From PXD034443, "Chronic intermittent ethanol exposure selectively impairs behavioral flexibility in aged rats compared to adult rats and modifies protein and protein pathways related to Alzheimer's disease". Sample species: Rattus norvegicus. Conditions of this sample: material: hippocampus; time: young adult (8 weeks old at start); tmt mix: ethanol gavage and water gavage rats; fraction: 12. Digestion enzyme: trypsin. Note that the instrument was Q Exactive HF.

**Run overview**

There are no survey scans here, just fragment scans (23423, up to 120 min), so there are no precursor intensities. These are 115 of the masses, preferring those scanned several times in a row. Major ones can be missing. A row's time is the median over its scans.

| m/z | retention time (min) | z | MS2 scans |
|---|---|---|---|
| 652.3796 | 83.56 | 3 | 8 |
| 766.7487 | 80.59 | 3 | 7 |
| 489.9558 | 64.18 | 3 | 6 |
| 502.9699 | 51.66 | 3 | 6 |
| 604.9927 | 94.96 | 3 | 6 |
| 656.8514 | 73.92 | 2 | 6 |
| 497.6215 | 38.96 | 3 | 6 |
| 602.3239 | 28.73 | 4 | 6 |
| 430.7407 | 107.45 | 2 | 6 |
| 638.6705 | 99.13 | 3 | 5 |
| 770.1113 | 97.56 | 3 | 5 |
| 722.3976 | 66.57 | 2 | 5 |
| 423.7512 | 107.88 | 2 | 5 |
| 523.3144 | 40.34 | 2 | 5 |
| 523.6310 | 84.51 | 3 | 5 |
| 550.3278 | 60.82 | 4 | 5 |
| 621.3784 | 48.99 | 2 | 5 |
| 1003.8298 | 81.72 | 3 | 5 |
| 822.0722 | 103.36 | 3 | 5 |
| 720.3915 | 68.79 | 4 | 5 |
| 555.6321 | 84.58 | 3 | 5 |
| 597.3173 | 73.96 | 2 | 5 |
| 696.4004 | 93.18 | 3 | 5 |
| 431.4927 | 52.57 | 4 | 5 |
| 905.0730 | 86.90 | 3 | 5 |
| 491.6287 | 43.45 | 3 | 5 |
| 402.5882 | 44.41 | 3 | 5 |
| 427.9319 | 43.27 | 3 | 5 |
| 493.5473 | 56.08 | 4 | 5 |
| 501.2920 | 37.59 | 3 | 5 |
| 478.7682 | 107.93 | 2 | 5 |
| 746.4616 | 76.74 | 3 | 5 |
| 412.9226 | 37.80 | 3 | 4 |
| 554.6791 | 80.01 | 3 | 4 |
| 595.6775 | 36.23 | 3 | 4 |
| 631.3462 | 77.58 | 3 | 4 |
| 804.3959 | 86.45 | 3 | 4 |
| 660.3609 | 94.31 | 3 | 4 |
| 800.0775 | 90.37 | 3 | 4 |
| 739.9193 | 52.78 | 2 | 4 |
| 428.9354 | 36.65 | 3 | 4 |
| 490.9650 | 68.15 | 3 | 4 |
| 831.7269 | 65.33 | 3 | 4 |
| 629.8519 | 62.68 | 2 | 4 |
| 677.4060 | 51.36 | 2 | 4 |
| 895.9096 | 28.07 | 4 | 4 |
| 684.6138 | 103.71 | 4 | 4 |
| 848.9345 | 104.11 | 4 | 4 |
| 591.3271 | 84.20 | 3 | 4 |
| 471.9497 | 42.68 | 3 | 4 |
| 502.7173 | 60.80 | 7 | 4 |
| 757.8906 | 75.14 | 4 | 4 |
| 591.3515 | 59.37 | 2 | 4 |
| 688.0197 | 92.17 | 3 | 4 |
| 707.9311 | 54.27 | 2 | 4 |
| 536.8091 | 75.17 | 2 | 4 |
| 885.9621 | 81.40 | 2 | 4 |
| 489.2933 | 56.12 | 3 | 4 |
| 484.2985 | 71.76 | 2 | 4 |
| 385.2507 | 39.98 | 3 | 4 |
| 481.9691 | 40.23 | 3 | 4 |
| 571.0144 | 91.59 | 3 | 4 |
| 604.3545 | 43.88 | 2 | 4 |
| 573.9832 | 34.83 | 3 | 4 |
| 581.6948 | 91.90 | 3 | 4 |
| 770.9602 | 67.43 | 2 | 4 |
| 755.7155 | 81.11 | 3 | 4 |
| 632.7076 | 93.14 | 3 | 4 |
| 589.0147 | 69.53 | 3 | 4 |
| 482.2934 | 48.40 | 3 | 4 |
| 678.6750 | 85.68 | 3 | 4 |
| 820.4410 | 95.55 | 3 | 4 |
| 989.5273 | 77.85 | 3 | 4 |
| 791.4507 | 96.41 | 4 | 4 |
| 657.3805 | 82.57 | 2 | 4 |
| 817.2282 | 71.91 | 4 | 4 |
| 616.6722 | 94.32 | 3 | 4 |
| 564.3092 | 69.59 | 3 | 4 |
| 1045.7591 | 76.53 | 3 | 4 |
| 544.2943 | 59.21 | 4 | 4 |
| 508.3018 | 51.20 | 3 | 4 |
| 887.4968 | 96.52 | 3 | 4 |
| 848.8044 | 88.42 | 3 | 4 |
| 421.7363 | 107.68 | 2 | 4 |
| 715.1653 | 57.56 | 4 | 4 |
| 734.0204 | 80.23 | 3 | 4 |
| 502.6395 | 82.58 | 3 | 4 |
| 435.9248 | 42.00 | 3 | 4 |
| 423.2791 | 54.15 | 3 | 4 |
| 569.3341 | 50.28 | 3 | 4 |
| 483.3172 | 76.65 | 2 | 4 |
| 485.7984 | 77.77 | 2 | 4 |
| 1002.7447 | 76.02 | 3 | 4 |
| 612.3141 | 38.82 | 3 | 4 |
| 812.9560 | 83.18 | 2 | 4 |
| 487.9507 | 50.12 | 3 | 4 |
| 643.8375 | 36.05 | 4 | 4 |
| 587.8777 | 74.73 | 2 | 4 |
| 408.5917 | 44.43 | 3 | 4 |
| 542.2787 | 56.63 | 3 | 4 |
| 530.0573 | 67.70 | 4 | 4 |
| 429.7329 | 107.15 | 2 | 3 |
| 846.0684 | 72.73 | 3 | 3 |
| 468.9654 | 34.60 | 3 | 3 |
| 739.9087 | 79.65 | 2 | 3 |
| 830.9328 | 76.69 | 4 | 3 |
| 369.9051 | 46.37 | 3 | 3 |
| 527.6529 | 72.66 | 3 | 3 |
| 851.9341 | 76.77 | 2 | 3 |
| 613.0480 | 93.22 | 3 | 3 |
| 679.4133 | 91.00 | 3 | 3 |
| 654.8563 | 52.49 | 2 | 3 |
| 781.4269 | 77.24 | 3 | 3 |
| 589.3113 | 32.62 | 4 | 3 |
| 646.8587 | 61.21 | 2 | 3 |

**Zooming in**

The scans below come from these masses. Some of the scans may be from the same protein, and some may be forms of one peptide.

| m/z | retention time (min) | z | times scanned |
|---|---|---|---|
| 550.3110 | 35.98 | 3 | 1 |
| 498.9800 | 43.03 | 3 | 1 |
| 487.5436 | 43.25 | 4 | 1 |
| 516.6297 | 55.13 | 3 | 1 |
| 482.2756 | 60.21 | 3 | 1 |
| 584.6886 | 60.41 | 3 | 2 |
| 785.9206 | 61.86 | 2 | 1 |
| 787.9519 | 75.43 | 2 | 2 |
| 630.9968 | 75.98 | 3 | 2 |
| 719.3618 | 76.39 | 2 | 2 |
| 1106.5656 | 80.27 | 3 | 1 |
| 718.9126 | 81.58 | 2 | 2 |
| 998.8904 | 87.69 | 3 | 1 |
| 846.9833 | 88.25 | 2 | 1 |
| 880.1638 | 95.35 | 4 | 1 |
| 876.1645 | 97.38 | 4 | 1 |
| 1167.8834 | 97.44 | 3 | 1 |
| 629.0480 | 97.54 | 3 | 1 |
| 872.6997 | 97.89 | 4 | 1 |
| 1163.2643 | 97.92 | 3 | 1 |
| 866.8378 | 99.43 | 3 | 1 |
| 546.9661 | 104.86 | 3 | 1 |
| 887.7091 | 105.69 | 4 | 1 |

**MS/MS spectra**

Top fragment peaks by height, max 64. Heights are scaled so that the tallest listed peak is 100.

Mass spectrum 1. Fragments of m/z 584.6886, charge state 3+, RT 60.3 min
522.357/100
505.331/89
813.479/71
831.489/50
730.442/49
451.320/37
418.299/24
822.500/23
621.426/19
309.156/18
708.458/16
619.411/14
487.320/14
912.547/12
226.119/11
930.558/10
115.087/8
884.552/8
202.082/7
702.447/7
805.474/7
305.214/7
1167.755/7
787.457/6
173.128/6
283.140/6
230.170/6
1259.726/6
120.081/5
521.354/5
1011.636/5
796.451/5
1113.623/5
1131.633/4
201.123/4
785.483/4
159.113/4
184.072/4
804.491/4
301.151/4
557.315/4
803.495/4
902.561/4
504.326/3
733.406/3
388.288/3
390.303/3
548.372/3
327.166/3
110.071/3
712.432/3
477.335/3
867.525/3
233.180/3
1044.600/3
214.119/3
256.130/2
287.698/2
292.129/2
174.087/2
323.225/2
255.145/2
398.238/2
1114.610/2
Putative peptide: [TMTpro]-LSPQTVNSVAK[TMTpro] (prob. 99%)
From: Sorcin (Sri, A0ABK0LNI2)
Fragment assignments:
- 451.320: y1
- 522.357: y2
- 621.426: y3
- 708.458: y4
- 822.500: y5
- 418.299: b1
- 505.331: b2
- 730.442: b4
- 831.489: b5
- 930.558: b6
- 1044.600: b7
- 1131.633: b8
- 804.491: y5-H2O
- 805.474: y5-NH3
- 487.320: b2-H2O
- 712.432: b4-H2O
- 813.479: b5-H2O
- 912.547: b6-H2O
- 1113.623: b8-H2O
- 1114.610: b8-NH3
- 390.303: a1
- 477.335: a2
- 702.447: a4
- 803.495: a5
- 902.561: a6
- 173.128: int. TV-CO
- 174.087: int. NS-CO
- 184.072: int. NS-H2O
- 201.123: int. TV
- 202.082: int. NS
- 214.119: int. VN
- 226.119: int. PQ
- 283.140: int. VNS-H2O
- 301.151: int. VNS
- 309.156: int. PQT-H2O
- 327.166: int. PQT
- 305.214: tag ion

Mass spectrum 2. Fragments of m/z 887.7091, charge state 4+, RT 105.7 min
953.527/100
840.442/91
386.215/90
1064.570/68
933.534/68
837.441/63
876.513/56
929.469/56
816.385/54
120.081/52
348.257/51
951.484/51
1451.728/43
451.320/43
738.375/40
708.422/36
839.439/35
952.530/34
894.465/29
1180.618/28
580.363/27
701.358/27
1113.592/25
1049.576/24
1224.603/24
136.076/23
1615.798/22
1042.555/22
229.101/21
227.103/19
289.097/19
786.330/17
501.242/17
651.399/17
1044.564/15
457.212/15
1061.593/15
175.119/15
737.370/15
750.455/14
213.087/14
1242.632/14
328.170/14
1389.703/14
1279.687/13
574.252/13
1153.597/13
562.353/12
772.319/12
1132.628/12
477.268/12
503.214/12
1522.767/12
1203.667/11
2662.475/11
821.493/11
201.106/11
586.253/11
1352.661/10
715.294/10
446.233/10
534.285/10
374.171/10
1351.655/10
Putative peptide: [TMTpro]-GGN[Deamidated]GFVGGLC[Carbamidomethyl]QVAAAYQELFAAQGPAGAEK[TMTpro] (prob. 95%)
From: Vacuolar protein sorting-associated protein 51 homolog (Vps51, A6HZC7)
Fragment assignments:
- 451.320: y1
- 580.363: y2
- 651.399: y3
- 708.422: y4
- 876.513: y6
- 933.534: y7
- 1061.593: y8
- 1132.628: y9
- 1203.667: y10
- 1242.632: y21++
- 534.285: b3
- 738.375: b5
- 837.441: b6
- 894.465: b7
- 951.484: b8
- 1064.570: b9
- 1224.603: b10
- 1352.661: b11
- 1451.728: b12
- 1522.767: b13
- 562.353: y2-H2O
- 1044.564: y8-NH3
- 289.097: int. C[Carbamidomethyl]Q
- 120.081: imm. F
- 136.076: imm. Y

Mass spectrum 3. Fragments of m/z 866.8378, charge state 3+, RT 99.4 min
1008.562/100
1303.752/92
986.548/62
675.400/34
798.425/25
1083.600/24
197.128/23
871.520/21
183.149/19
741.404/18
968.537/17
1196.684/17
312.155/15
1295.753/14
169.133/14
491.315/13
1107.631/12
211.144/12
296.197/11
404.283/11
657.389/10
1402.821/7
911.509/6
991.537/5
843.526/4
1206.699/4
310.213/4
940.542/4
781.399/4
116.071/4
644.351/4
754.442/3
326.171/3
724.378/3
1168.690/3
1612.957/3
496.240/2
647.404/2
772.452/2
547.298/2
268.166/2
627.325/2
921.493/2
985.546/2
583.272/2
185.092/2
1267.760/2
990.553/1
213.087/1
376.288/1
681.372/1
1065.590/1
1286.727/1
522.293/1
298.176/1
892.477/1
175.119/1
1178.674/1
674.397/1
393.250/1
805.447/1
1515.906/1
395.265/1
Putative peptide: [TMTpro]-VSPSPVDPIVPVVPIGPPPAGFR (prob. 99%)
From: Pyruvate carboxylase, mitochondrial (Pc, P52873)
Fragment assignments:
- 175.119: y1
- 547.298: y5
- 644.351: y6
- 741.404: y7
- 798.425: y8
- 911.509: y9
- 1008.562: y10
- 1107.631: y11
- 1206.699: y12
- 1303.752: y13
- 1402.821: y14
- 1515.906: y15
- 1612.957: y16
- 404.283: b1
- 491.315: b2
- 675.400: b4
- 772.452: b5
- 871.520: b6
- 986.548: b7
- 1083.600: b8
- 1196.684: b9
- 1295.753: b10
- 627.325: y6-NH3
- 724.378: y7-NH3
- 781.399: y8-NH3
- 991.537: y10-NH3
- 1286.727: y13-NH3
- 657.389: b4-H2O
- 754.442: b5-H2O
- 968.537: b7-H2O
- 1065.590: b8-H2O
- 1178.674: b9-H2O
- 376.288: a1
- 647.404: a4
- 843.526: a6
- 1168.690: a9
- 1267.760: a10
- 169.133: int. PV-CO
- 183.149: int. PI-CO
- 185.092: int. SP
- 197.128: int. PV
- 211.144: int. PI
- 213.087: int. DP
- 268.166: int. PIG
- 296.197: int. VPV
- 310.213: int. PIV
- 312.155: int. PVD
- 326.171: int. DPI
- 393.250: int. PVVP
- 395.265: int. VPVV
- 496.240: int. PSPVD
- 522.293: int. PVDPI

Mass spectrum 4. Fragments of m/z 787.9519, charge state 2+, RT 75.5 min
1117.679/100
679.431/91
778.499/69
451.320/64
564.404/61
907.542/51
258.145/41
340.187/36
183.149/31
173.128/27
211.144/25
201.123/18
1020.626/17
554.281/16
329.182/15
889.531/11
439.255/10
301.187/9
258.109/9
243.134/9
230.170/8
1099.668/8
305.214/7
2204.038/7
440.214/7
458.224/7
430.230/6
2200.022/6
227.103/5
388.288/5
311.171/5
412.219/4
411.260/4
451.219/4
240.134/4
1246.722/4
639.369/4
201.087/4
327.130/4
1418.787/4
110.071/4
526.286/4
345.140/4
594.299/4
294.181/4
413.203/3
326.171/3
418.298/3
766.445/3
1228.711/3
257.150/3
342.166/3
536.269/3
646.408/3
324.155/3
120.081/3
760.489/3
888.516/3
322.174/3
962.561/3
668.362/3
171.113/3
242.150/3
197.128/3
Putative peptide: SLGAEPLEVDLK[TMTpro] (prob. 99%)
From: proton-translocating NAD(P)(+) transhydrogenase (Nnt, A0A8I6A0P0)
Fragment assignments:
- 451.320: y1
- 564.404: y2
- 679.431: y3
- 778.499: y4
- 907.542: y5
- 1020.626: y6
- 1117.679: y7
- 1246.722: y8
- 201.123: b2
- 258.145: b3
- 329.182: b4
- 458.224: b5
- 668.362: b7
- 760.489: y4-H2O
- 889.531: y5-H2O
- 1099.668: y7-H2O
- 1228.711: y8-H2O
- 240.134: b3-H2O
- 311.171: b4-H2O
- 440.214: b5-H2O
- 173.128: a2
- 301.187: a4
- 430.230: a5
- 171.113: int. LG
- 183.149: int. PL-CO
- 201.087: int. AE
- 211.144: int. PL
- 227.103: int. EP
- 242.150: int. LGA
- 243.134: int. LE
- 258.109: int. GAE
- 322.174: int. EPL-H2O
- 340.187: int. EPL
- 439.255: int. PLEV
- 554.281: int. PLEVD
- 305.214: tag ion

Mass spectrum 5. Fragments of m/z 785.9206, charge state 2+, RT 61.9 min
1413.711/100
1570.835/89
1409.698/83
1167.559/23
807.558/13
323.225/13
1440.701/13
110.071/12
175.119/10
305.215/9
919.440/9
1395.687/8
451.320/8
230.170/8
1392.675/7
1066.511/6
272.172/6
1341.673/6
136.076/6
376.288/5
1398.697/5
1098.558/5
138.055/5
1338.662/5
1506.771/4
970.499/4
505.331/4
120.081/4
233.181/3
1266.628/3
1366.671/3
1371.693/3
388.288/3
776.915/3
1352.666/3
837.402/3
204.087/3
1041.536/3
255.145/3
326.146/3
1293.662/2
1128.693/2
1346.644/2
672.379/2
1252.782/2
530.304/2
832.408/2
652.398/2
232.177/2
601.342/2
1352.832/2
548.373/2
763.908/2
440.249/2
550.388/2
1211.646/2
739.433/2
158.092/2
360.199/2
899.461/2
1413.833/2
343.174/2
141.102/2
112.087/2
Putative peptide: [TMTpro]-VTFSC[Carbamidomethyl]AAGLGQR (prob. 99%)
From: Dynactin subunit 1 (Dctn1, P28023)
Fragment assignments:
- 175.119: y1
- 360.199: y3
- 530.304: y5
- 601.342: y6
- 672.379: y7
- 832.408: y8
- 919.440: y9
- 1066.511: y10
- 1167.559: y11
- 505.331: b2
- 652.398: b3
- 739.433: b4
- 899.461: b5
- 970.499: b6
- 1041.536: b7
- 1098.558: b8
- 1211.646: b9
- 158.092: y1-NH3
- 343.174: y3-NH3
- 376.288: a1
- 776.915: parent-H2O++
- 1570.835: parent
- 112.087: imm. R-NH3
- 120.081: imm. F
- 305.215: tag ion

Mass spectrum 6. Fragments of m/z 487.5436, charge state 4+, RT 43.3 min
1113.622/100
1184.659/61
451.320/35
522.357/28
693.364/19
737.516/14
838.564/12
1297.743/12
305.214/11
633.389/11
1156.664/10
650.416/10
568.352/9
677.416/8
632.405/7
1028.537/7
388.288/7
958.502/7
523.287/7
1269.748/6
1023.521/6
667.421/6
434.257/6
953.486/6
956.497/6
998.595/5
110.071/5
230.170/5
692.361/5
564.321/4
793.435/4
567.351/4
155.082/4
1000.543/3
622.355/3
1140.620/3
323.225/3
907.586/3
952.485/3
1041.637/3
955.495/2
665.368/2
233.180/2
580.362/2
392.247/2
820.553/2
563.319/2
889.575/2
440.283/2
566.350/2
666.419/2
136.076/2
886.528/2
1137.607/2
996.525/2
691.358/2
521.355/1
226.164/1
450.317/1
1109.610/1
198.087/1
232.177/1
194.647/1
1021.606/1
Putative peptide: [TMTpro]-K[TMTpro]TC[Carbamidomethyl]DALQAK[TMTpro] (prob. 99%)
From: proton-translocating NAD(P)(+) transhydrogenase (Nnt, A0A8I6A0P0)
Fragment assignments:
- 451.320: y1
- 226.164: y1++
- 522.357: y2
- 650.416: y3
- 737.516: b1
- 838.564: b2
- 998.595: b3
- 1113.622: b4
- 1184.659: b5
- 1297.743: b6
- 632.405: y3-H2O
- 633.389: y3-NH3
- 820.553: b2-H2O
- 1156.664: a5
- 1269.748: a6
- 305.214: tag ion

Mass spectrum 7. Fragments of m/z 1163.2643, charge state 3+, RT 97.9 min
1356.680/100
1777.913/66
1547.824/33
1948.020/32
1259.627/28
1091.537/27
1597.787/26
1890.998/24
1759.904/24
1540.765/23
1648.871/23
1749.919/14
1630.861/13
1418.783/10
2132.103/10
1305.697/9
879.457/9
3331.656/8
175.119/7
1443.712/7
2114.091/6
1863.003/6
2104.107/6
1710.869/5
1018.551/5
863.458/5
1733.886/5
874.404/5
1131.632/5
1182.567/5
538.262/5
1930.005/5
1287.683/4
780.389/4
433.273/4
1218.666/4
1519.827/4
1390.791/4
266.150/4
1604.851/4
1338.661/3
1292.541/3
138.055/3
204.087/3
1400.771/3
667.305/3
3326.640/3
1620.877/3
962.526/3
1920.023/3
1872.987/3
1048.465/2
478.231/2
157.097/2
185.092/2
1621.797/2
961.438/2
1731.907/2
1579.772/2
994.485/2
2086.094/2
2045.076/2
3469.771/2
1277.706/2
Putative peptide: [TMTpro]-GRLEEELSSLETELGPSPPAPDVLEFTDR (prob. 99%)
From: Vacuolar protein sorting-associated protein 51 homolog (Vps51, A6HZC7)
Fragment assignments:
- 175.119: y1
- 538.262: y4
- 667.305: y5
- 780.389: y6
- 879.457: y7
- 994.485: y8
- 1091.537: y9
- 1259.627: y11
- 1356.680: y12
- 1443.712: y13
- 1540.765: y14
- 1597.787: y15
- 1710.869: y16
- 1018.551: b6
- 1131.632: b7
- 1218.666: b8
- 1305.697: b9
- 1418.783: b10
- 1547.824: b11
- 1648.871: b12
- 1777.913: b13
- 1890.998: b14
- 1948.020: b15
- 2045.076: b16
- 2132.103: b17
- 1338.661: y12-H2O
- 1579.772: y15-H2O
- 1287.683: b9-H2O
- 1400.771: b10-H2O
- 1630.861: b12-H2O
- 1759.904: b13-H2O
- 1872.987: b14-H2O
- 1930.005: b15-H2O
- 2114.091: b17-H2O
- 1277.706: a9
- 1390.791: a10
- 1519.827: a11
- 1620.877: a12
- 1749.919: a13
- 1863.003: a14
- 1920.023: a15
- 2104.107: a17
- 157.097: int. PS-CO
- 185.092: int. PS
- 266.150: int. PPA
- 478.231: int. PPAPD

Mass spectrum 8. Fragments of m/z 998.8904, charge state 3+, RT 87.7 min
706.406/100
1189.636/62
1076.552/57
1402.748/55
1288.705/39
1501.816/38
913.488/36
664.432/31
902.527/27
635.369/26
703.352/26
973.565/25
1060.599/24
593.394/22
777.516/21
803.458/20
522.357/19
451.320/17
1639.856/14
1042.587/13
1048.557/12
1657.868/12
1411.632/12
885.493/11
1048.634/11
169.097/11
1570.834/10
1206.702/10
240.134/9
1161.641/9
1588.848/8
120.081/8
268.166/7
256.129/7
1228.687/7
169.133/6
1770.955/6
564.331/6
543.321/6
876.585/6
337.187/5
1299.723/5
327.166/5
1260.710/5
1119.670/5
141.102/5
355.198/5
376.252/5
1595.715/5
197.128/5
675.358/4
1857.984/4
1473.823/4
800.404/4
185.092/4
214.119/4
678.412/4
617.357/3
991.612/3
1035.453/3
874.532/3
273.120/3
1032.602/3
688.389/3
Putative peptide: [TMTpro]-THC[Carbamidomethyl]PIYLVNVSSISAGDVIAAAK[TMTpro] (prob. 99%)
From: Dihydropyrimidinase-related protein 5 (Dpysl5, Q9JHU0)
Fragment assignments:
- 451.320: y1
- 522.357: y2
- 593.394: y3
- 664.432: y4
- 777.516: y5
- 876.585: y6
- 991.612: y7
- 1048.634: y8
- 1119.670: y9
- 1206.702: y10
- 543.321: b2
- 703.352: b3
- 800.404: b4
- 913.488: b5
- 1076.552: b6
- 1189.636: b7
- 1288.705: b8
- 1402.748: b9
- 1501.816: b10
- 1588.848: b11
- 1570.834: b11-H2O
- 1657.868: b12-H2O
- 1770.955: b13-H2O
- 1857.984: b14-H2O
- 675.358: a3
- 885.493: a5
- 1048.557: a6
- 1161.641: a7
- 1260.710: a8
- 1473.823: a10
- 214.119: int. VN

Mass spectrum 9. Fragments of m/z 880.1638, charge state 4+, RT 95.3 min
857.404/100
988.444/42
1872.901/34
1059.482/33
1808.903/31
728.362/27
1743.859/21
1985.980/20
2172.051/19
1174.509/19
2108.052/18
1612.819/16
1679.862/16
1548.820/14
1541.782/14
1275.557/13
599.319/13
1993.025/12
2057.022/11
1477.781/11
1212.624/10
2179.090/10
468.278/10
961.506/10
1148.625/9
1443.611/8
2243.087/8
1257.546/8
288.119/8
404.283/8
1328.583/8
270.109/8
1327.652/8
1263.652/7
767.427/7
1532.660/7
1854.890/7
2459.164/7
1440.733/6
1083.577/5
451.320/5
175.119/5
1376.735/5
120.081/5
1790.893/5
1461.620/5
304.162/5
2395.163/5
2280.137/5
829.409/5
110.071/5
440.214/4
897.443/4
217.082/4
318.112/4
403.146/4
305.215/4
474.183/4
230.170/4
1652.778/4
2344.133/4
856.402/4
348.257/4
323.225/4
Putative peptide: [TMTpro]-YMEEMADTADAIEMATLDK[TMTpro]EM[Oxidation]AEER (prob. 99%)
From: Dynactin subunit 1 (Dctn1, P28023)
Fragment assignments:
- 175.119: y1
- 304.162: y2
- 1212.624: y7
- 1327.652: y8
- 1440.733: y9
- 1541.782: y10
- 1612.819: y11
- 1743.859: y12
- 1872.901: y13
- 1985.980: y14
- 2057.022: y15
- 2172.051: y16
- 2243.087: y17
- 2344.133: y18
- 2459.164: y19
- 468.278: b1
- 599.319: b2
- 728.362: b3
- 857.404: b4
- 988.444: b5
- 1059.482: b6
- 1174.509: b7
- 1275.557: b8
- 1461.620: b10
- 1532.660: b11
- 1148.625: y7-CH4SO
- 1263.652: y8-CH4SO
- 1376.735: y9-CH4SO
- 1477.781: y10-CH4SO
- 1548.820: y11-CH4SO
- 1679.862: y12-CH4SO
- 1808.903: y13-CH4SO
- 1854.890: y13-H2O
- 1993.025: y15-CH4SO
- 2108.052: y16-CH4SO
- 2179.090: y17-CH4SO
- 2280.137: y18-CH4SO
- 2395.163: y19-CH4SO
- 1257.546: b8-H2O
- 1328.583: b9-H2O
- 1443.611: b10-H2O
- 829.409: a4
- 217.082: int. DT
- 270.109: int. ADT-H2O
- 288.119: int. ADT
- 318.112: int. MAD
- 403.146: int. DTAD
- 305.215: tag ion

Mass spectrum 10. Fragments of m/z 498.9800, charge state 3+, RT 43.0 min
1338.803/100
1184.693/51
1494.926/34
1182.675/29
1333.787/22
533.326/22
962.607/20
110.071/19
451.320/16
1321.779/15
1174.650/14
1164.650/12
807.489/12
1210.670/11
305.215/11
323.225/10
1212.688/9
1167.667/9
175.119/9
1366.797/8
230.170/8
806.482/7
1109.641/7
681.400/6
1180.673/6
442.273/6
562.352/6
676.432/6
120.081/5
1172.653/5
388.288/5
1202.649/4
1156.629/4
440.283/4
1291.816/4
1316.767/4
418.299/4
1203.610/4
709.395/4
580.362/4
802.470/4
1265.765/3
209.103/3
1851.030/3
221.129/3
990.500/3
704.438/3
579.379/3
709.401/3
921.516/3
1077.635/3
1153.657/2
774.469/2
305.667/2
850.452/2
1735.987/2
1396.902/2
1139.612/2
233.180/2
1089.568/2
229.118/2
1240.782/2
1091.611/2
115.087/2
Putative peptide: [TMTpro]-LDIQNK[TMTpro]R (prob. 90%)
From: Transcriptional regulator protein Pur-beta (Purb, Q68A21)
Fragment assignments:
- 175.119: y1
- 962.607: y5
- 1077.635: y6
- 418.299: b1
- 533.326: b2
- 774.469: b4
- 704.438: y3-NH3
- 1494.926: parent
- 305.215: tag ion

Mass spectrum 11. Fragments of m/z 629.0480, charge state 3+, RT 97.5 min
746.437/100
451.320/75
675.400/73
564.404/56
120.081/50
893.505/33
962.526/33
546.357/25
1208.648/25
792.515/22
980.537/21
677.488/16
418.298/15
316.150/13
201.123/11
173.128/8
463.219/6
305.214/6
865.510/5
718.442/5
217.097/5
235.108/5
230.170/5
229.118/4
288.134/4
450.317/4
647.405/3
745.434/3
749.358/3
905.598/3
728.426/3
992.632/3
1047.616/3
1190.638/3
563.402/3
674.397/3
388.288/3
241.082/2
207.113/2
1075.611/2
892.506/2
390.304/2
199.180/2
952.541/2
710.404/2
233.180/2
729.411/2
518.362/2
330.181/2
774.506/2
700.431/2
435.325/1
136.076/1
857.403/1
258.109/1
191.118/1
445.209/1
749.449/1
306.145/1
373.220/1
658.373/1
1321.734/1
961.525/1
Putative peptide: [TMTpro]-LQEAFSLDLLK[TMTpro] (prob. 99%)
From: Large ribosomal subunit protein mL44 (Mrpl44, A6JW80)
Fragment assignments:
- 451.320: y1
- 564.404: y2
- 677.488: y3
- 792.515: y4
- 905.598: y5
- 992.632: y6
- 418.298: b1
- 546.357: b2
- 675.400: b3
- 746.437: b4
- 893.505: b5
- 980.537: b6
- 1208.648: b8
- 1321.734: b9
- 774.506: y4-H2O
- 658.373: b3-NH3
- 728.426: b4-H2O
- 729.411: b4-NH3
- 962.526: b6-H2O
- 1075.611: b7-H2O
- 1190.638: b8-H2O
- 390.304: a1
- 518.362: a2
- 647.405: a3
- 718.442: a4
- 865.510: a5
- 952.541: a6
- 173.128: int. SL-CO
- 201.123: int. SL
- 207.113: int. FS-CO
- 217.097: int. FS-H2O
- 229.118: int. LD
- 235.108: int. FS
- 258.109: int. QE
- 288.134: int. AFS-H2O
- 306.145: int. AFS
- 316.150: int. SLD
- 463.219: int. FSLD
- 120.081: imm. F
- 305.214: tag ion

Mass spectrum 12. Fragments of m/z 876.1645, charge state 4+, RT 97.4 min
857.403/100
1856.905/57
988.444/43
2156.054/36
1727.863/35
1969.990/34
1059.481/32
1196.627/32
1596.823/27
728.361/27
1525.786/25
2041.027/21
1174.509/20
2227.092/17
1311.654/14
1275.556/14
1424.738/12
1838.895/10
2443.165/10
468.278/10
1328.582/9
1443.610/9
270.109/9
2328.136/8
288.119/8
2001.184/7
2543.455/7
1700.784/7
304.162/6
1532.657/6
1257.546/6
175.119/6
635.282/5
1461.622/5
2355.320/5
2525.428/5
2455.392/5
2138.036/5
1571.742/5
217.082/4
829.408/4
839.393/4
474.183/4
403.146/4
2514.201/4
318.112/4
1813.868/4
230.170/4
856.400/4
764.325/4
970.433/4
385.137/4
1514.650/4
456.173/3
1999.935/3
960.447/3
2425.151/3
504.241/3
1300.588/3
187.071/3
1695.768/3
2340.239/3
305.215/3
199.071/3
Against scan 9, the neutral mass is about 16.00 Da lighter. Recurring here: scan 9's b5, b6, b7, b8, b10, b11, y1 and y2. Shifted by that mass: scan 9's y7 to 1196.627, y8 to 1311.654, y9 to 1424.738, y10 to 1525.786, y11 to 1596.823.
Putative peptide: [TMTpro]-YMEEMADTADAIEMATLDK[TMTpro]EMAEER (prob. 99%)
From: Dynactin subunit 1 (Dctn1, P28023)
Fragment assignments:
- 175.119: y1
- 304.162: y2
- 504.241: y4
- 635.282: y5
- 764.325: y6
- 1196.627: y7
- 1311.654: y8
- 1424.738: y9
- 1525.786: y10
- 1596.823: y11
- 1727.863: y12
- 1856.905: y13
- 1969.990: y14
- 2041.027: y15
- 2156.054: y16
- 2227.092: y17
- 2328.136: y18
- 2443.165: y19
- 2514.201: y20
- 468.278: b1
- 728.361: b3
- 857.403: b4
- 988.444: b5
- 1059.481: b6
- 1174.509: b7
- 1275.556: b8
- 1461.622: b10
- 1532.657: b11
- 1838.895: y13-H2O
- 2138.036: y16-H2O
- 2425.151: y19-H2O
- 839.393: b4-H2O
- 970.433: b5-H2O
- 1257.546: b8-H2O
- 1328.582: b9-H2O
- 1443.610: b10-H2O
- 1514.650: b11-H2O
- 829.408: a4
- 960.447: a5
- 187.071: int. AD
- 199.071: int. DT-H2O
- 217.082: int. DT
- 270.109: int. ADT-H2O
- 288.119: int. ADT
- 318.112: int. MAD
- 403.146: int. DTAD
- 305.215: tag ion

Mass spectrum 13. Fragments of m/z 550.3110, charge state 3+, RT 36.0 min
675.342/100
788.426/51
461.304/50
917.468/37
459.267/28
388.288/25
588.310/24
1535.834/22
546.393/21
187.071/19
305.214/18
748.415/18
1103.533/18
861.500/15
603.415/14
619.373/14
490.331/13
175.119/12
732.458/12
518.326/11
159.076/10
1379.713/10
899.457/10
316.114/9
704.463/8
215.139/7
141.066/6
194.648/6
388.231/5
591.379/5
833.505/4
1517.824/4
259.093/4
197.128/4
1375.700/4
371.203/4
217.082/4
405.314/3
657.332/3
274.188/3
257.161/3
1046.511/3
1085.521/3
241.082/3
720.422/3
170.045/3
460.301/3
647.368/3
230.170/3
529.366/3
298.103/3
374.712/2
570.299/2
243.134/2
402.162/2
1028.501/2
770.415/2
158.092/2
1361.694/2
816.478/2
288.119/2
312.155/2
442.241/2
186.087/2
Putative peptide: IK[TMTpro]GEELSEANVR (prob. 99%)
From: Dynactin subunit 1 (Dctn1, P28023)
Fragment assignments:
- 175.119: y1
- 274.188: y2
- 388.231: y3
- 459.267: y4
- 588.310: y5
- 675.342: y6
- 788.426: y7
- 917.468: y8
- 1046.511: y9
- 1103.533: y10
- 1535.834: y11
- 546.393: b2
- 603.415: b3
- 732.458: b4
- 861.500: b5
- 158.092: y1-NH3
- 257.161: y2-NH3
- 371.203: y3-NH3
- 442.241: y4-NH3
- 570.299: y5-H2O
- 657.332: y6-H2O
- 770.415: y7-H2O
- 899.457: y8-H2O
- 1028.501: y9-H2O
- 1085.521: y10-H2O
- 1517.824: y11-H2O
- 529.366: b2-NH3
- 704.463: a4
- 833.505: a5
- 159.076: int. GE-CO
- 186.087: int. AN
- 187.071: int. GE
- 215.139: int. EL-CO
- 217.082: int. SE
- 241.082: int. EE-H2O
- 243.134: int. EL
- 259.093: int. EE
- 288.119: int. SEA
- 298.103: int. GEE-H2O
- 316.114: int. GEE
- 402.162: int. SEAN
- 490.331: int. K[TMTpro]G
- 619.373: int. K[TMTpro]GE
- 748.415: int. K[TMTpro]GEE
- 305.214: tag ion

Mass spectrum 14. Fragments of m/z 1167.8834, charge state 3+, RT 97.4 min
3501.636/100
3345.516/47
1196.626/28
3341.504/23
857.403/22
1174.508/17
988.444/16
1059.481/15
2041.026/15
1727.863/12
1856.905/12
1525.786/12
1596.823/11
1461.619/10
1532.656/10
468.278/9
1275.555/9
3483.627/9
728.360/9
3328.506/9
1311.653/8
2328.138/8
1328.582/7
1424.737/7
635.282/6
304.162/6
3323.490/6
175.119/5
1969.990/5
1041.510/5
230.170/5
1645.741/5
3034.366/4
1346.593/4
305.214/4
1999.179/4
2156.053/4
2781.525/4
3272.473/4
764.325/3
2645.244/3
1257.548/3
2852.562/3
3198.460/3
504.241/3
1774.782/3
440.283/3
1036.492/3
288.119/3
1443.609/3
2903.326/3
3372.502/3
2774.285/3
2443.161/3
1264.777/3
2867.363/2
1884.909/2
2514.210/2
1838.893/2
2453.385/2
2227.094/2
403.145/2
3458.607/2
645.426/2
Same neutral mass as scan 12, at another charge and at about the same time. The peaks in common include that scan's y13, y14, y15, y16, y17, y18, y19 and y20.
Putative peptide: [TMTpro]-YMEEMADTADAIEMATLDK[TMTpro]EMAEER (prob. 99%)
From: Dynactin subunit 1 (Dctn1, P28023)
Fragment assignments:
- 175.119: y1
- 304.162: y2
- 504.241: y4
- 635.282: y5
- 764.325: y6
- 1196.626: y7
- 1311.653: y8
- 1424.737: y9
- 1525.786: y10
- 1596.823: y11
- 1727.863: y12
- 1856.905: y13
- 1969.990: y14
- 2041.026: y15
- 2156.053: y16
- 2227.094: y17
- 2328.138: y18
- 2443.161: y19
- 2514.210: y20
- 2645.244: y21
- 2774.285: y22
- 2903.326: y23
- 3034.366: y24
- 468.278: b1
- 728.360: b3
- 857.403: b4
- 988.444: b5
- 1059.481: b6
- 1174.508: b7
- 1275.555: b8
- 1346.593: b9
- 1461.619: b10
- 1532.656: b11
- 1645.741: b12
- 1774.782: b13
- 2867.363: b20
- 3198.460: b23
- 1838.893: y13-H2O
- 1257.548: b8-H2O
- 1328.582: b9-H2O
- 1443.609: b10-H2O
- 440.283: a1
- 3501.636: parent
- 288.119: int. ADT
- 403.145: int. DTAD
- 305.214: tag ion

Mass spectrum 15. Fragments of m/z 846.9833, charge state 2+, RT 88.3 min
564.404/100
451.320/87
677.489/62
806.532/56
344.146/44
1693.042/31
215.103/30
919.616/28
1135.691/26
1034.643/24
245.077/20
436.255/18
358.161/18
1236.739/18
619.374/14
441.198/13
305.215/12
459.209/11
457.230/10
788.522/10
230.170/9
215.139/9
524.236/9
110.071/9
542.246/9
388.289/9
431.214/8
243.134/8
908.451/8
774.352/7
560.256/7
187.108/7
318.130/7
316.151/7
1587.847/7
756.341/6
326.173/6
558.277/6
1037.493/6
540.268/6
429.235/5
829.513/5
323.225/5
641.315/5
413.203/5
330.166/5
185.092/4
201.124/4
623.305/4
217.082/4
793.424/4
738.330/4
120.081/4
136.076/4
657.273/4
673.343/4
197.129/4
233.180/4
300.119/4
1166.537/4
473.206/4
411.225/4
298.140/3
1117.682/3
Putative peptide: VDELTTDLEILK[TMTpro] (prob. 99%)
From: Dynactin subunit 1 (Dctn1, P28023)
Fragment assignments:
- 451.320: y1
- 564.404: y2
- 677.489: y3
- 806.532: y4
- 919.616: y5
- 1034.643: y6
- 1135.691: y7
- 1236.739: y8
- 215.103: b2
- 344.146: b3
- 457.230: b4
- 558.277: b5
- 774.352: b7
- 788.522: y4-H2O
- 1117.682: y7-H2O
- 540.268: b5-H2O
- 641.315: b6-H2O
- 756.341: b7-H2O
- 187.108: a2
- 316.151: a3
- 429.235: a4
- 197.129: int. LT-H2O
- 215.139: int. LT
- 217.082: int. TD
- 243.134: int. EL
- 245.077: int. DE
- 300.119: int. TTD-H2O
- 318.130: int. TTD
- 330.166: int. TDL
- 358.161: int. DEL
- 431.214: int. LTTD
- 459.209: int. DELT
- 305.215: tag ion

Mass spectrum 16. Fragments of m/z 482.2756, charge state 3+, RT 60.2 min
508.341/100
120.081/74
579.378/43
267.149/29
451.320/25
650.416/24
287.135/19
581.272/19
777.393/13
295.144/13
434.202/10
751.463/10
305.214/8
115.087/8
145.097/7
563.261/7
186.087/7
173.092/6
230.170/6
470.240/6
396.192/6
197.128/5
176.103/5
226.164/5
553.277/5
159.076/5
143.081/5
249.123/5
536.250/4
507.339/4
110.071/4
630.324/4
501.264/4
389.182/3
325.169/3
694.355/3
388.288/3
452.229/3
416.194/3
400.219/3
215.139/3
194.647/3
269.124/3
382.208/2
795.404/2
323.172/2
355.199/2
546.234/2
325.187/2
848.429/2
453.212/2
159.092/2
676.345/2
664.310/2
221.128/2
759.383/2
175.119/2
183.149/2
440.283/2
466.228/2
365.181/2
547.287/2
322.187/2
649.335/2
Putative peptide: FFTGQITAAGK[TMTpro] (prob. 99%)
From: proton-translocating NAD(P)(+) transhydrogenase (Nnt, A0A8I6A0P0)
Fragment assignments:
- 451.320: y1
- 226.164: y1++
- 508.341: y2
- 579.378: y3
- 650.416: y4
- 751.463: y5
- 295.144: b2
- 396.192: b3
- 453.212: b4
- 581.272: b5
- 694.355: b6
- 795.404: b7
- 563.261: b5-H2O
- 676.345: b6-H2O
- 777.393: b7-H2O
- 848.429: b8-H2O
- 267.149: a2
- 553.277: a5
- 115.087: int. AA-CO
- 143.081: int. AA
- 145.097: int. TA-CO
- 159.076: int. TG
- 173.092: int. TA
- 186.087: int. GQ
- 197.128: int. IT-H2O
- 215.139: int. IT
- 221.128: int. FT-CO
- 249.123: int. FT
- 269.124: int. TGQ-H2O
- 287.135: int. TGQ
- 400.219: int. TGQI
- 434.202: int. FTGQ
- 120.081: imm. F
- 305.214: tag ion

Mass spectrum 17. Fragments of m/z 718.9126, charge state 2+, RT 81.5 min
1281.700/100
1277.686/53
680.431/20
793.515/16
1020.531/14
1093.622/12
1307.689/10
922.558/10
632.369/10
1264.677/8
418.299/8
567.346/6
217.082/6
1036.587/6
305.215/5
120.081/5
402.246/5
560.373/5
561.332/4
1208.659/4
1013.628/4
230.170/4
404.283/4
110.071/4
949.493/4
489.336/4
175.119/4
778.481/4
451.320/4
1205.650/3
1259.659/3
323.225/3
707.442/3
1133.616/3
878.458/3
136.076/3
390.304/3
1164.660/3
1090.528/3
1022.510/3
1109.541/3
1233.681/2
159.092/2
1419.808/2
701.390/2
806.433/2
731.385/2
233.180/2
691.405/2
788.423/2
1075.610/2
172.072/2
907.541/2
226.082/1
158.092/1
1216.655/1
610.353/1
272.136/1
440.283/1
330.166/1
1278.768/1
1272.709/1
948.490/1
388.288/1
Putative peptide: [TMTpro]-LAAFAQELGGR (prob. 90%)
From: Vacuolar protein sorting-associated protein 51 homolog (Vps51, A6HZC7)
Fragment assignments:
- 175.119: y1
- 402.246: y4
- 948.490: y9
- 418.299: b1
- 489.336: b2
- 560.373: b3
- 707.442: b4
- 778.481: b5
- 158.092: y1-NH3
- 272.136: y3-NH3
- 390.304: a1
- 120.081: imm. F
- 305.215: tag ion

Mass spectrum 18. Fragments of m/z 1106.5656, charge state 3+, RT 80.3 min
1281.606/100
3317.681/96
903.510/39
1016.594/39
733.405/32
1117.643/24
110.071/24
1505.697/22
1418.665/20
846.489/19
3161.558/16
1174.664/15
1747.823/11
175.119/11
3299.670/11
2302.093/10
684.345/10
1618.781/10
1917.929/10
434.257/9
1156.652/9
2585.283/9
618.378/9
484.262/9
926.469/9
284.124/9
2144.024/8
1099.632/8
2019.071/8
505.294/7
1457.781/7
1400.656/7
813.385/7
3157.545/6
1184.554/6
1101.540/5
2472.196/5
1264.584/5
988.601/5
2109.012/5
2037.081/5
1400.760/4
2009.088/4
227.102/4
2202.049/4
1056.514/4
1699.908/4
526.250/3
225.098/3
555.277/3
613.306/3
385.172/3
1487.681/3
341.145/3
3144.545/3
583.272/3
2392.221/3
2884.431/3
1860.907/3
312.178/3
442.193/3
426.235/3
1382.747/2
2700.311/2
Putative peptide: [TMTpro]-EALDLGITGPEGIEISHPEELEAEATHR (prob. 99%)
From: Dihydropyrimidinase-related protein 5 (Dpysl5, Q9JHU0)
Fragment assignments:
- 175.119: y1
- 312.178: y2
- 484.262: y4
- 613.306: y5
- 684.345: y6
- 813.385: y7
- 926.469: y8
- 1184.554: y10
- 1281.606: y11
- 1418.665: y12
- 1505.697: y13
- 1618.781: y14
- 1747.823: y15
- 1860.907: y16
- 1917.929: y17
- 2144.024: y19
- 2302.093: y21
- 2472.196: y23
- 2585.283: y24
- 2700.311: y25
- 2884.431: y27
- 434.257: b1
- 505.294: b2
- 618.378: b3
- 733.405: b4
- 846.489: b5
- 903.510: b6
- 1016.594: b7
- 1117.643: b8
- 1174.664: b9
- 1400.760: b11
- 1457.781: b12
- 1699.908: b14
- 2037.081: b17
- 2392.221: b20
- 1264.584: y11-NH3
- 1400.656: y12-H2O
- 1487.681: y13-H2O
- 1099.632: b8-H2O
- 1156.652: b9-H2O
- 1382.747: b11-H2O
- 2019.071: b17-H2O
- 988.601: a7
- 2009.088: a17
- 3317.681: parent
- 225.098: int. SH
- 227.102: int. PE
- 284.124: int. GPE
- 341.145: int. GPEG
- 385.172: int. TGPE
- 526.250: int. PEGIE
- 110.071: imm. H

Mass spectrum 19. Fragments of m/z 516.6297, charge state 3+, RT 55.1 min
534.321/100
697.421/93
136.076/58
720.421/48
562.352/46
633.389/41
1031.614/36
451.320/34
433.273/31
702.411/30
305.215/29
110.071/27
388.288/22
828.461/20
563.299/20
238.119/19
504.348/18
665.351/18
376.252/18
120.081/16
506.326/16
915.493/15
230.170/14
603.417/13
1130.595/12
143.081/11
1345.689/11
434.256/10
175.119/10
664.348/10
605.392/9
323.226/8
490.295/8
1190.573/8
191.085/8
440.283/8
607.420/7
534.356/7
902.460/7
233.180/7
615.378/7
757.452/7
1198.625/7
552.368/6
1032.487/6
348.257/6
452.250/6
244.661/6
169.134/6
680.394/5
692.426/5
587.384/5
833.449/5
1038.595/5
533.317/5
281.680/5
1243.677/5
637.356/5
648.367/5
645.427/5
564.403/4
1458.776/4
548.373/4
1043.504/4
Putative peptide: [TMTpro]-AGTVSMYT[Dehydrated]K[TMTpro] (prob. 75%)
From: proton-translocating NAD(P)(+) transhydrogenase (Nnt, A0A8I6A0P0), if the peptide is right
Fragment assignments:
- 451.320: y1
- 534.356: y2
- 697.421: y3
- 828.461: y4
- 915.493: y5
- 376.252: b1
- 433.273: b2
- 534.321: b3
- 633.389: b4
- 720.421: b5
- 680.394: y3-NH3
- 615.378: b4-H2O
- 702.411: b5-H2O
- 833.449: b6-H2O
- 348.257: a1
- 506.326: a3
- 605.392: a4
- 692.426: a5
- 136.076: imm. Y
- 305.215: tag ion

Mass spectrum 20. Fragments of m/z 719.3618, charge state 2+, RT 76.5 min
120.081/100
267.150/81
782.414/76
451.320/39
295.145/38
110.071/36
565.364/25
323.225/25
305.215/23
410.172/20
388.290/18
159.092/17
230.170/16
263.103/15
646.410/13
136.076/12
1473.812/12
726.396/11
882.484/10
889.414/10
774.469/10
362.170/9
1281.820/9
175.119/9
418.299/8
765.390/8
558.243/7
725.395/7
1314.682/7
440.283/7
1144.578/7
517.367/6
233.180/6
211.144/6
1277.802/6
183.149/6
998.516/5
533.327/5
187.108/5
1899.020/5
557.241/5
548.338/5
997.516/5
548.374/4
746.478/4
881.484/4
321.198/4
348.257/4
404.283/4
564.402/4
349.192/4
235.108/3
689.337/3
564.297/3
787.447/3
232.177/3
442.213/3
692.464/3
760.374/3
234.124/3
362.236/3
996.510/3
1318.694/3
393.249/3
Putative peptide: FFFDVGC[Carbamidomethyl]NK[TMTpro] (prob. 99%)
From: Transcriptional regulator protein Pur-beta (Purb, Q68A21)
Fragment assignments:
- 451.320: y1
- 565.364: y2
- 725.395: y3
- 782.414: y4
- 881.484: y5
- 996.510: y6
- 295.145: b2
- 442.213: b3
- 557.241: b4
- 548.338: y2-NH3
- 765.390: y4-NH3
- 267.150: a2
- 235.108: int. FD-CO
- 263.103: int. FD
- 362.170: int. FDV
- 410.172: int. FFD
- 120.081: imm. F
- 305.215: tag ion

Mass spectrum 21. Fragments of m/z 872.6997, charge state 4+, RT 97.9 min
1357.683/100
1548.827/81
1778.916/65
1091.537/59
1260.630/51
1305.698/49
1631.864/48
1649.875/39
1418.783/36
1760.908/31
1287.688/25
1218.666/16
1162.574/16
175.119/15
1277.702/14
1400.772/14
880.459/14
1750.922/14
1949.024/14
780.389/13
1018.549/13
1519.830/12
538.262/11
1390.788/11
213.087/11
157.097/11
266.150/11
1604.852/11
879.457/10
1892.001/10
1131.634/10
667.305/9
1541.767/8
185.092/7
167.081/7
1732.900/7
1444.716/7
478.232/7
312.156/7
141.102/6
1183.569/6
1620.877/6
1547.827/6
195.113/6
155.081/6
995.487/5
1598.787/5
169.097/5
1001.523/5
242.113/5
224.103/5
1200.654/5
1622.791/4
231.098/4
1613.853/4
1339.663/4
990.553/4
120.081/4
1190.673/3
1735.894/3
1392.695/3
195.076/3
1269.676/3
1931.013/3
The same neutral mass as scan 7, at another charge and at about the same time. Recurring here: that scan's b10, b11, y1, y4, y5, y6, y7 and y9.
Putative peptide: [TMTpro]-GRLEEELSSLETELGPSPPAPDVLEFTDR (prob. 90%)
From: Vacuolar protein sorting-associated protein 51 homolog (Vps51, A6HZC7)
Fragment assignments:
- 175.119: y1
- 538.262: y4
- 667.305: y5
- 780.389: y6
- 879.457: y7
- 1091.537: y9
- 1162.574: y10
- 1018.549: b6
- 1131.634: b7
- 1218.666: b8
- 1305.698: b9
- 1418.783: b10
- 1547.827: b11
- 1339.663: y12-NH3
- 1001.523: b6-NH3
- 1200.654: b8-H2O
- 1287.688: b9-H2O
- 1400.772: b10-H2O
- 880.459: b13-H2O++
- 990.553: a6
- 1190.673: a8
- 1277.702: a9
- 1390.788: a10
- 1519.830: a11
- 141.102: int. PA-CO
- 155.081: int. GP
- 157.097: int. PS-CO
- 167.081: int. PS-H2O
- 169.097: int. PA
- 185.092: int. PS
- 195.113: int. PP
- 213.087: int. PD
- 224.103: int. GPS-H2O
- 231.098: int. ET
- 242.113: int. GPS
- 266.150: int. PPA
- 312.156: int. PDV
- 478.232: int. PPAPD
- 120.081: imm. F

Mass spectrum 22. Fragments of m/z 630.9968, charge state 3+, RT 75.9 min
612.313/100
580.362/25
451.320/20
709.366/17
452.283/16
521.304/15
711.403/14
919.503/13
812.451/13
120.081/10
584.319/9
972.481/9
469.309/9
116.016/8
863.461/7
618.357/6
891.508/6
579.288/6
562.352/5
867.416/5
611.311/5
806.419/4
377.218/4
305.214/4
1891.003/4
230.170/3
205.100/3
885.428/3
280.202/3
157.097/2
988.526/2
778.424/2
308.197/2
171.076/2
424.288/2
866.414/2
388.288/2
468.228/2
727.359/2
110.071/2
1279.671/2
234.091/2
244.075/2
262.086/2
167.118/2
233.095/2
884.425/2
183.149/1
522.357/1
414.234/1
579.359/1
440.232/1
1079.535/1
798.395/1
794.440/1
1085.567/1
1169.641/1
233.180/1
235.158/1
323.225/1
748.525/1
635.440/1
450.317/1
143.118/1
Putative peptide: [TMTpro]-FC[Carbamidomethyl]PPLC[Carbamidomethyl]TMEK[TMTpro] (prob. 99%)
From: Isobutyryl-CoA dehydrogenase, mitochondrial (Acad8, A0A8I5ZQL5)
Fragment assignments:
- 451.320: y1
- 580.362: y2
- 711.403: y3
- 812.451: y4
- 972.481: y5
- 1085.567: y6
- 1279.671: y8
- 452.283: b1
- 612.313: b2
- 709.366: b3
- 806.419: b4
- 919.503: b5
- 1079.535: b6
- 562.352: y2-H2O
- 794.440: y4-H2O
- 424.288: a1
- 584.319: a2
- 778.424: a4
- 891.508: a5
- 205.100: int. TM-CO
- 233.095: int. TM
- 234.091: int. C[Carbamidomethyl]T-CO
- 244.075: int. C[Carbamidomethyl]T-H2O
- 262.086: int. C[Carbamidomethyl]T
- 308.197: int. PPL
- 468.228: int. C[Carbamidomethyl]PPL
- 120.081: imm. F
- 305.214: tag ion

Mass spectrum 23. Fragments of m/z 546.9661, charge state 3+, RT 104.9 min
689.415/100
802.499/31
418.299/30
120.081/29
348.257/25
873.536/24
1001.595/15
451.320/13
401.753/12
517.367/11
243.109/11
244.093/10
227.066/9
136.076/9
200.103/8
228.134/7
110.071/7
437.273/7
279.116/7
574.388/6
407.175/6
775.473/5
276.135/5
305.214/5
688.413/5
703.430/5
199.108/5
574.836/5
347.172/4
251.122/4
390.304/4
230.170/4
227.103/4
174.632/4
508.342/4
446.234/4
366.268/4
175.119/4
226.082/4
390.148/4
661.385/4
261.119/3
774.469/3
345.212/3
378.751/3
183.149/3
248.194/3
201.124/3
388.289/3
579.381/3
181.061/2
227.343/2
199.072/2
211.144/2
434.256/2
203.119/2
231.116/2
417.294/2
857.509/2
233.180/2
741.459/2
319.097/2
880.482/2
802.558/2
Putative peptide: [TMTpro]-IVGDLAQFMVQN (prob. 99%)
From: Pyruvate carboxylase, mitochondrial (Pc, P52873)
Fragment assignments:
- 261.119: y2
- 418.299: b1
- 517.367: b2
- 574.388: b3
- 689.415: b4
- 802.499: b5
- 873.536: b6
- 1001.595: b7
- 243.109: y2-H2O
- 244.093: y2-NH3
- 390.304: a1
- 200.103: int. AQ
- 203.119: int. MV-CO
- 228.134: int. VQ
- 231.116: int. MV
- 251.122: int. FM-CO
- 276.135: int. QF
- 279.116: int. FM
- 347.172: int. AQF
- 407.175: int. QFM
- 120.081: imm. F
- 305.214: tag ion

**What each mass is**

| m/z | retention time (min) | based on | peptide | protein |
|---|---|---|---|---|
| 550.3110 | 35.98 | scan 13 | IK[TMTpro]GEELSEANVR | Dctn1 |
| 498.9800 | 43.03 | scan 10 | [TMTpro]-LDIQNK[TMTpro]R | Purb |
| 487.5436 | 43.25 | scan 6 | [TMTpro]-K[TMTpro]TC[Carbamidomethyl]DALQAK[TMTpro] | Nnt |
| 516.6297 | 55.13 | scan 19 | [TMTpro]-AGTVSMYT[Dehydrated]K[TMTpro] (uncertain) | Nnt, if the peptide is right |
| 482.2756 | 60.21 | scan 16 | FFTGQITAAGK[TMTpro] | Nnt |
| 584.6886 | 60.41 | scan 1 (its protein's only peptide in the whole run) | [TMTpro]-LSPQTVNSVAK[TMTpro] | Sri (rests on one peptide) |
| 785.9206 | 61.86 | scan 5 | [TMTpro]-VTFSC[Carbamidomethyl]AAGLGQR | Dctn1 |
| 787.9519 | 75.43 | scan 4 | SLGAEPLEVDLK[TMTpro] | Nnt |
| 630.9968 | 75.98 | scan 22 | [TMTpro]-FC[Carbamidomethyl]PPLC[Carbamidomethyl]TMEK[TMTpro] | Acad8 |
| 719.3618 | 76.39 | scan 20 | FFFDVGC[Carbamidomethyl]NK[TMTpro] | Purb |
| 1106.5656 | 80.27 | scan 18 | [TMTpro]-EALDLGITGPEGIEISHPEELEAEATHR | Dpysl5 |
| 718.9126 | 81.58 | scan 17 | [TMTpro]-LAAFAQELGGR | Vps51 |
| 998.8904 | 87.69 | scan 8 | [TMTpro]-THC[Carbamidomethyl]PIYLVNVSSISAGDVIAAAK[TMTpro] | Dpysl5 |
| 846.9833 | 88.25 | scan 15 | VDELTTDLEILK[TMTpro] | Dctn1 |
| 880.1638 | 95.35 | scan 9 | [TMTpro]-YMEEMADTADAIEMATLDK[TMTpro]EM[Oxidation]AEER | Dctn1 |
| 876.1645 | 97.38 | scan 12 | [TMTpro]-YMEEMADTADAIEMATLDK[TMTpro]EMAEER | Dctn1 |
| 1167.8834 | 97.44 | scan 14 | [TMTpro]-YMEEMADTADAIEMATLDK[TMTpro]EMAEER | Dctn1 |
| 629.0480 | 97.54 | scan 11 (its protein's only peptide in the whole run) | [TMTpro]-LQEAFSLDLLK[TMTpro] | Mrpl44 (rests on one peptide) |
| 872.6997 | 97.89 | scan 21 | [TMTpro]-GRLEEELSSLETELGPSPPAPDVLEFTDR | Vps51 |
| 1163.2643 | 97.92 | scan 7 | [TMTpro]-GRLEEELSSLETELGPSPPAPDVLEFTDR | Vps51 |
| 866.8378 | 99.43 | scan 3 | [TMTpro]-VSPSPVDPIVPVVPIGPPPAGFR | Pc |
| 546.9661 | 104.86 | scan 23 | [TMTpro]-IVGDLAQFMVQN | Pc |
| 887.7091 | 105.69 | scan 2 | [TMTpro]-GGN[Deamidated]GFVGGLC[Carbamidomethyl]QVAAAYQELFAAQGPAGAEK[TMTpro] | Vps51 |

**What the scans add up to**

- Scans 2, 7, 17 and 21: 3 peptides of Vacuolar protein sorting-associated protein 51 homolog (Vps51, A6HZC7). These scans cover residues 278-347 of its 782 residues.
- Scans 3 and 23: 2 peptides of Pyruvate carboxylase, mitochondrial (Pc, P52873). These scans cover residues 520-542 and 913-924 of its 1178 residues.
- Scans 4, 6 and 16: 3 peptides of proton-translocating NAD(P)(+) transhydrogenase (Nnt, A0A8I6A0P0). These scans cover residues 269-279, 323-334 and 1126-1134 of its 1141 residues. Scan 19 may belong here too.
- Scans 5, 9, 12, 13, 14 and 15: 4 peptides of Dynactin subunit 1 (Dctn1, P28023). These scans cover residues 292-316, 331-342, 960-971 and 1250-1261 of its 1280 residues.
- Scans 8 and 18: 2 peptides of Dihydropyrimidinase-related protein 5 (Dpysl5, Q9JHU0). These scans cover residues 204-231 and 239-261 of its 564 residues.
- Scans 10 and 20: 2 peptides of Transcriptional regulator protein Pur-beta (Purb, Q68A21). These scans cover residues 42-48 and 235-243 of its 315 residues.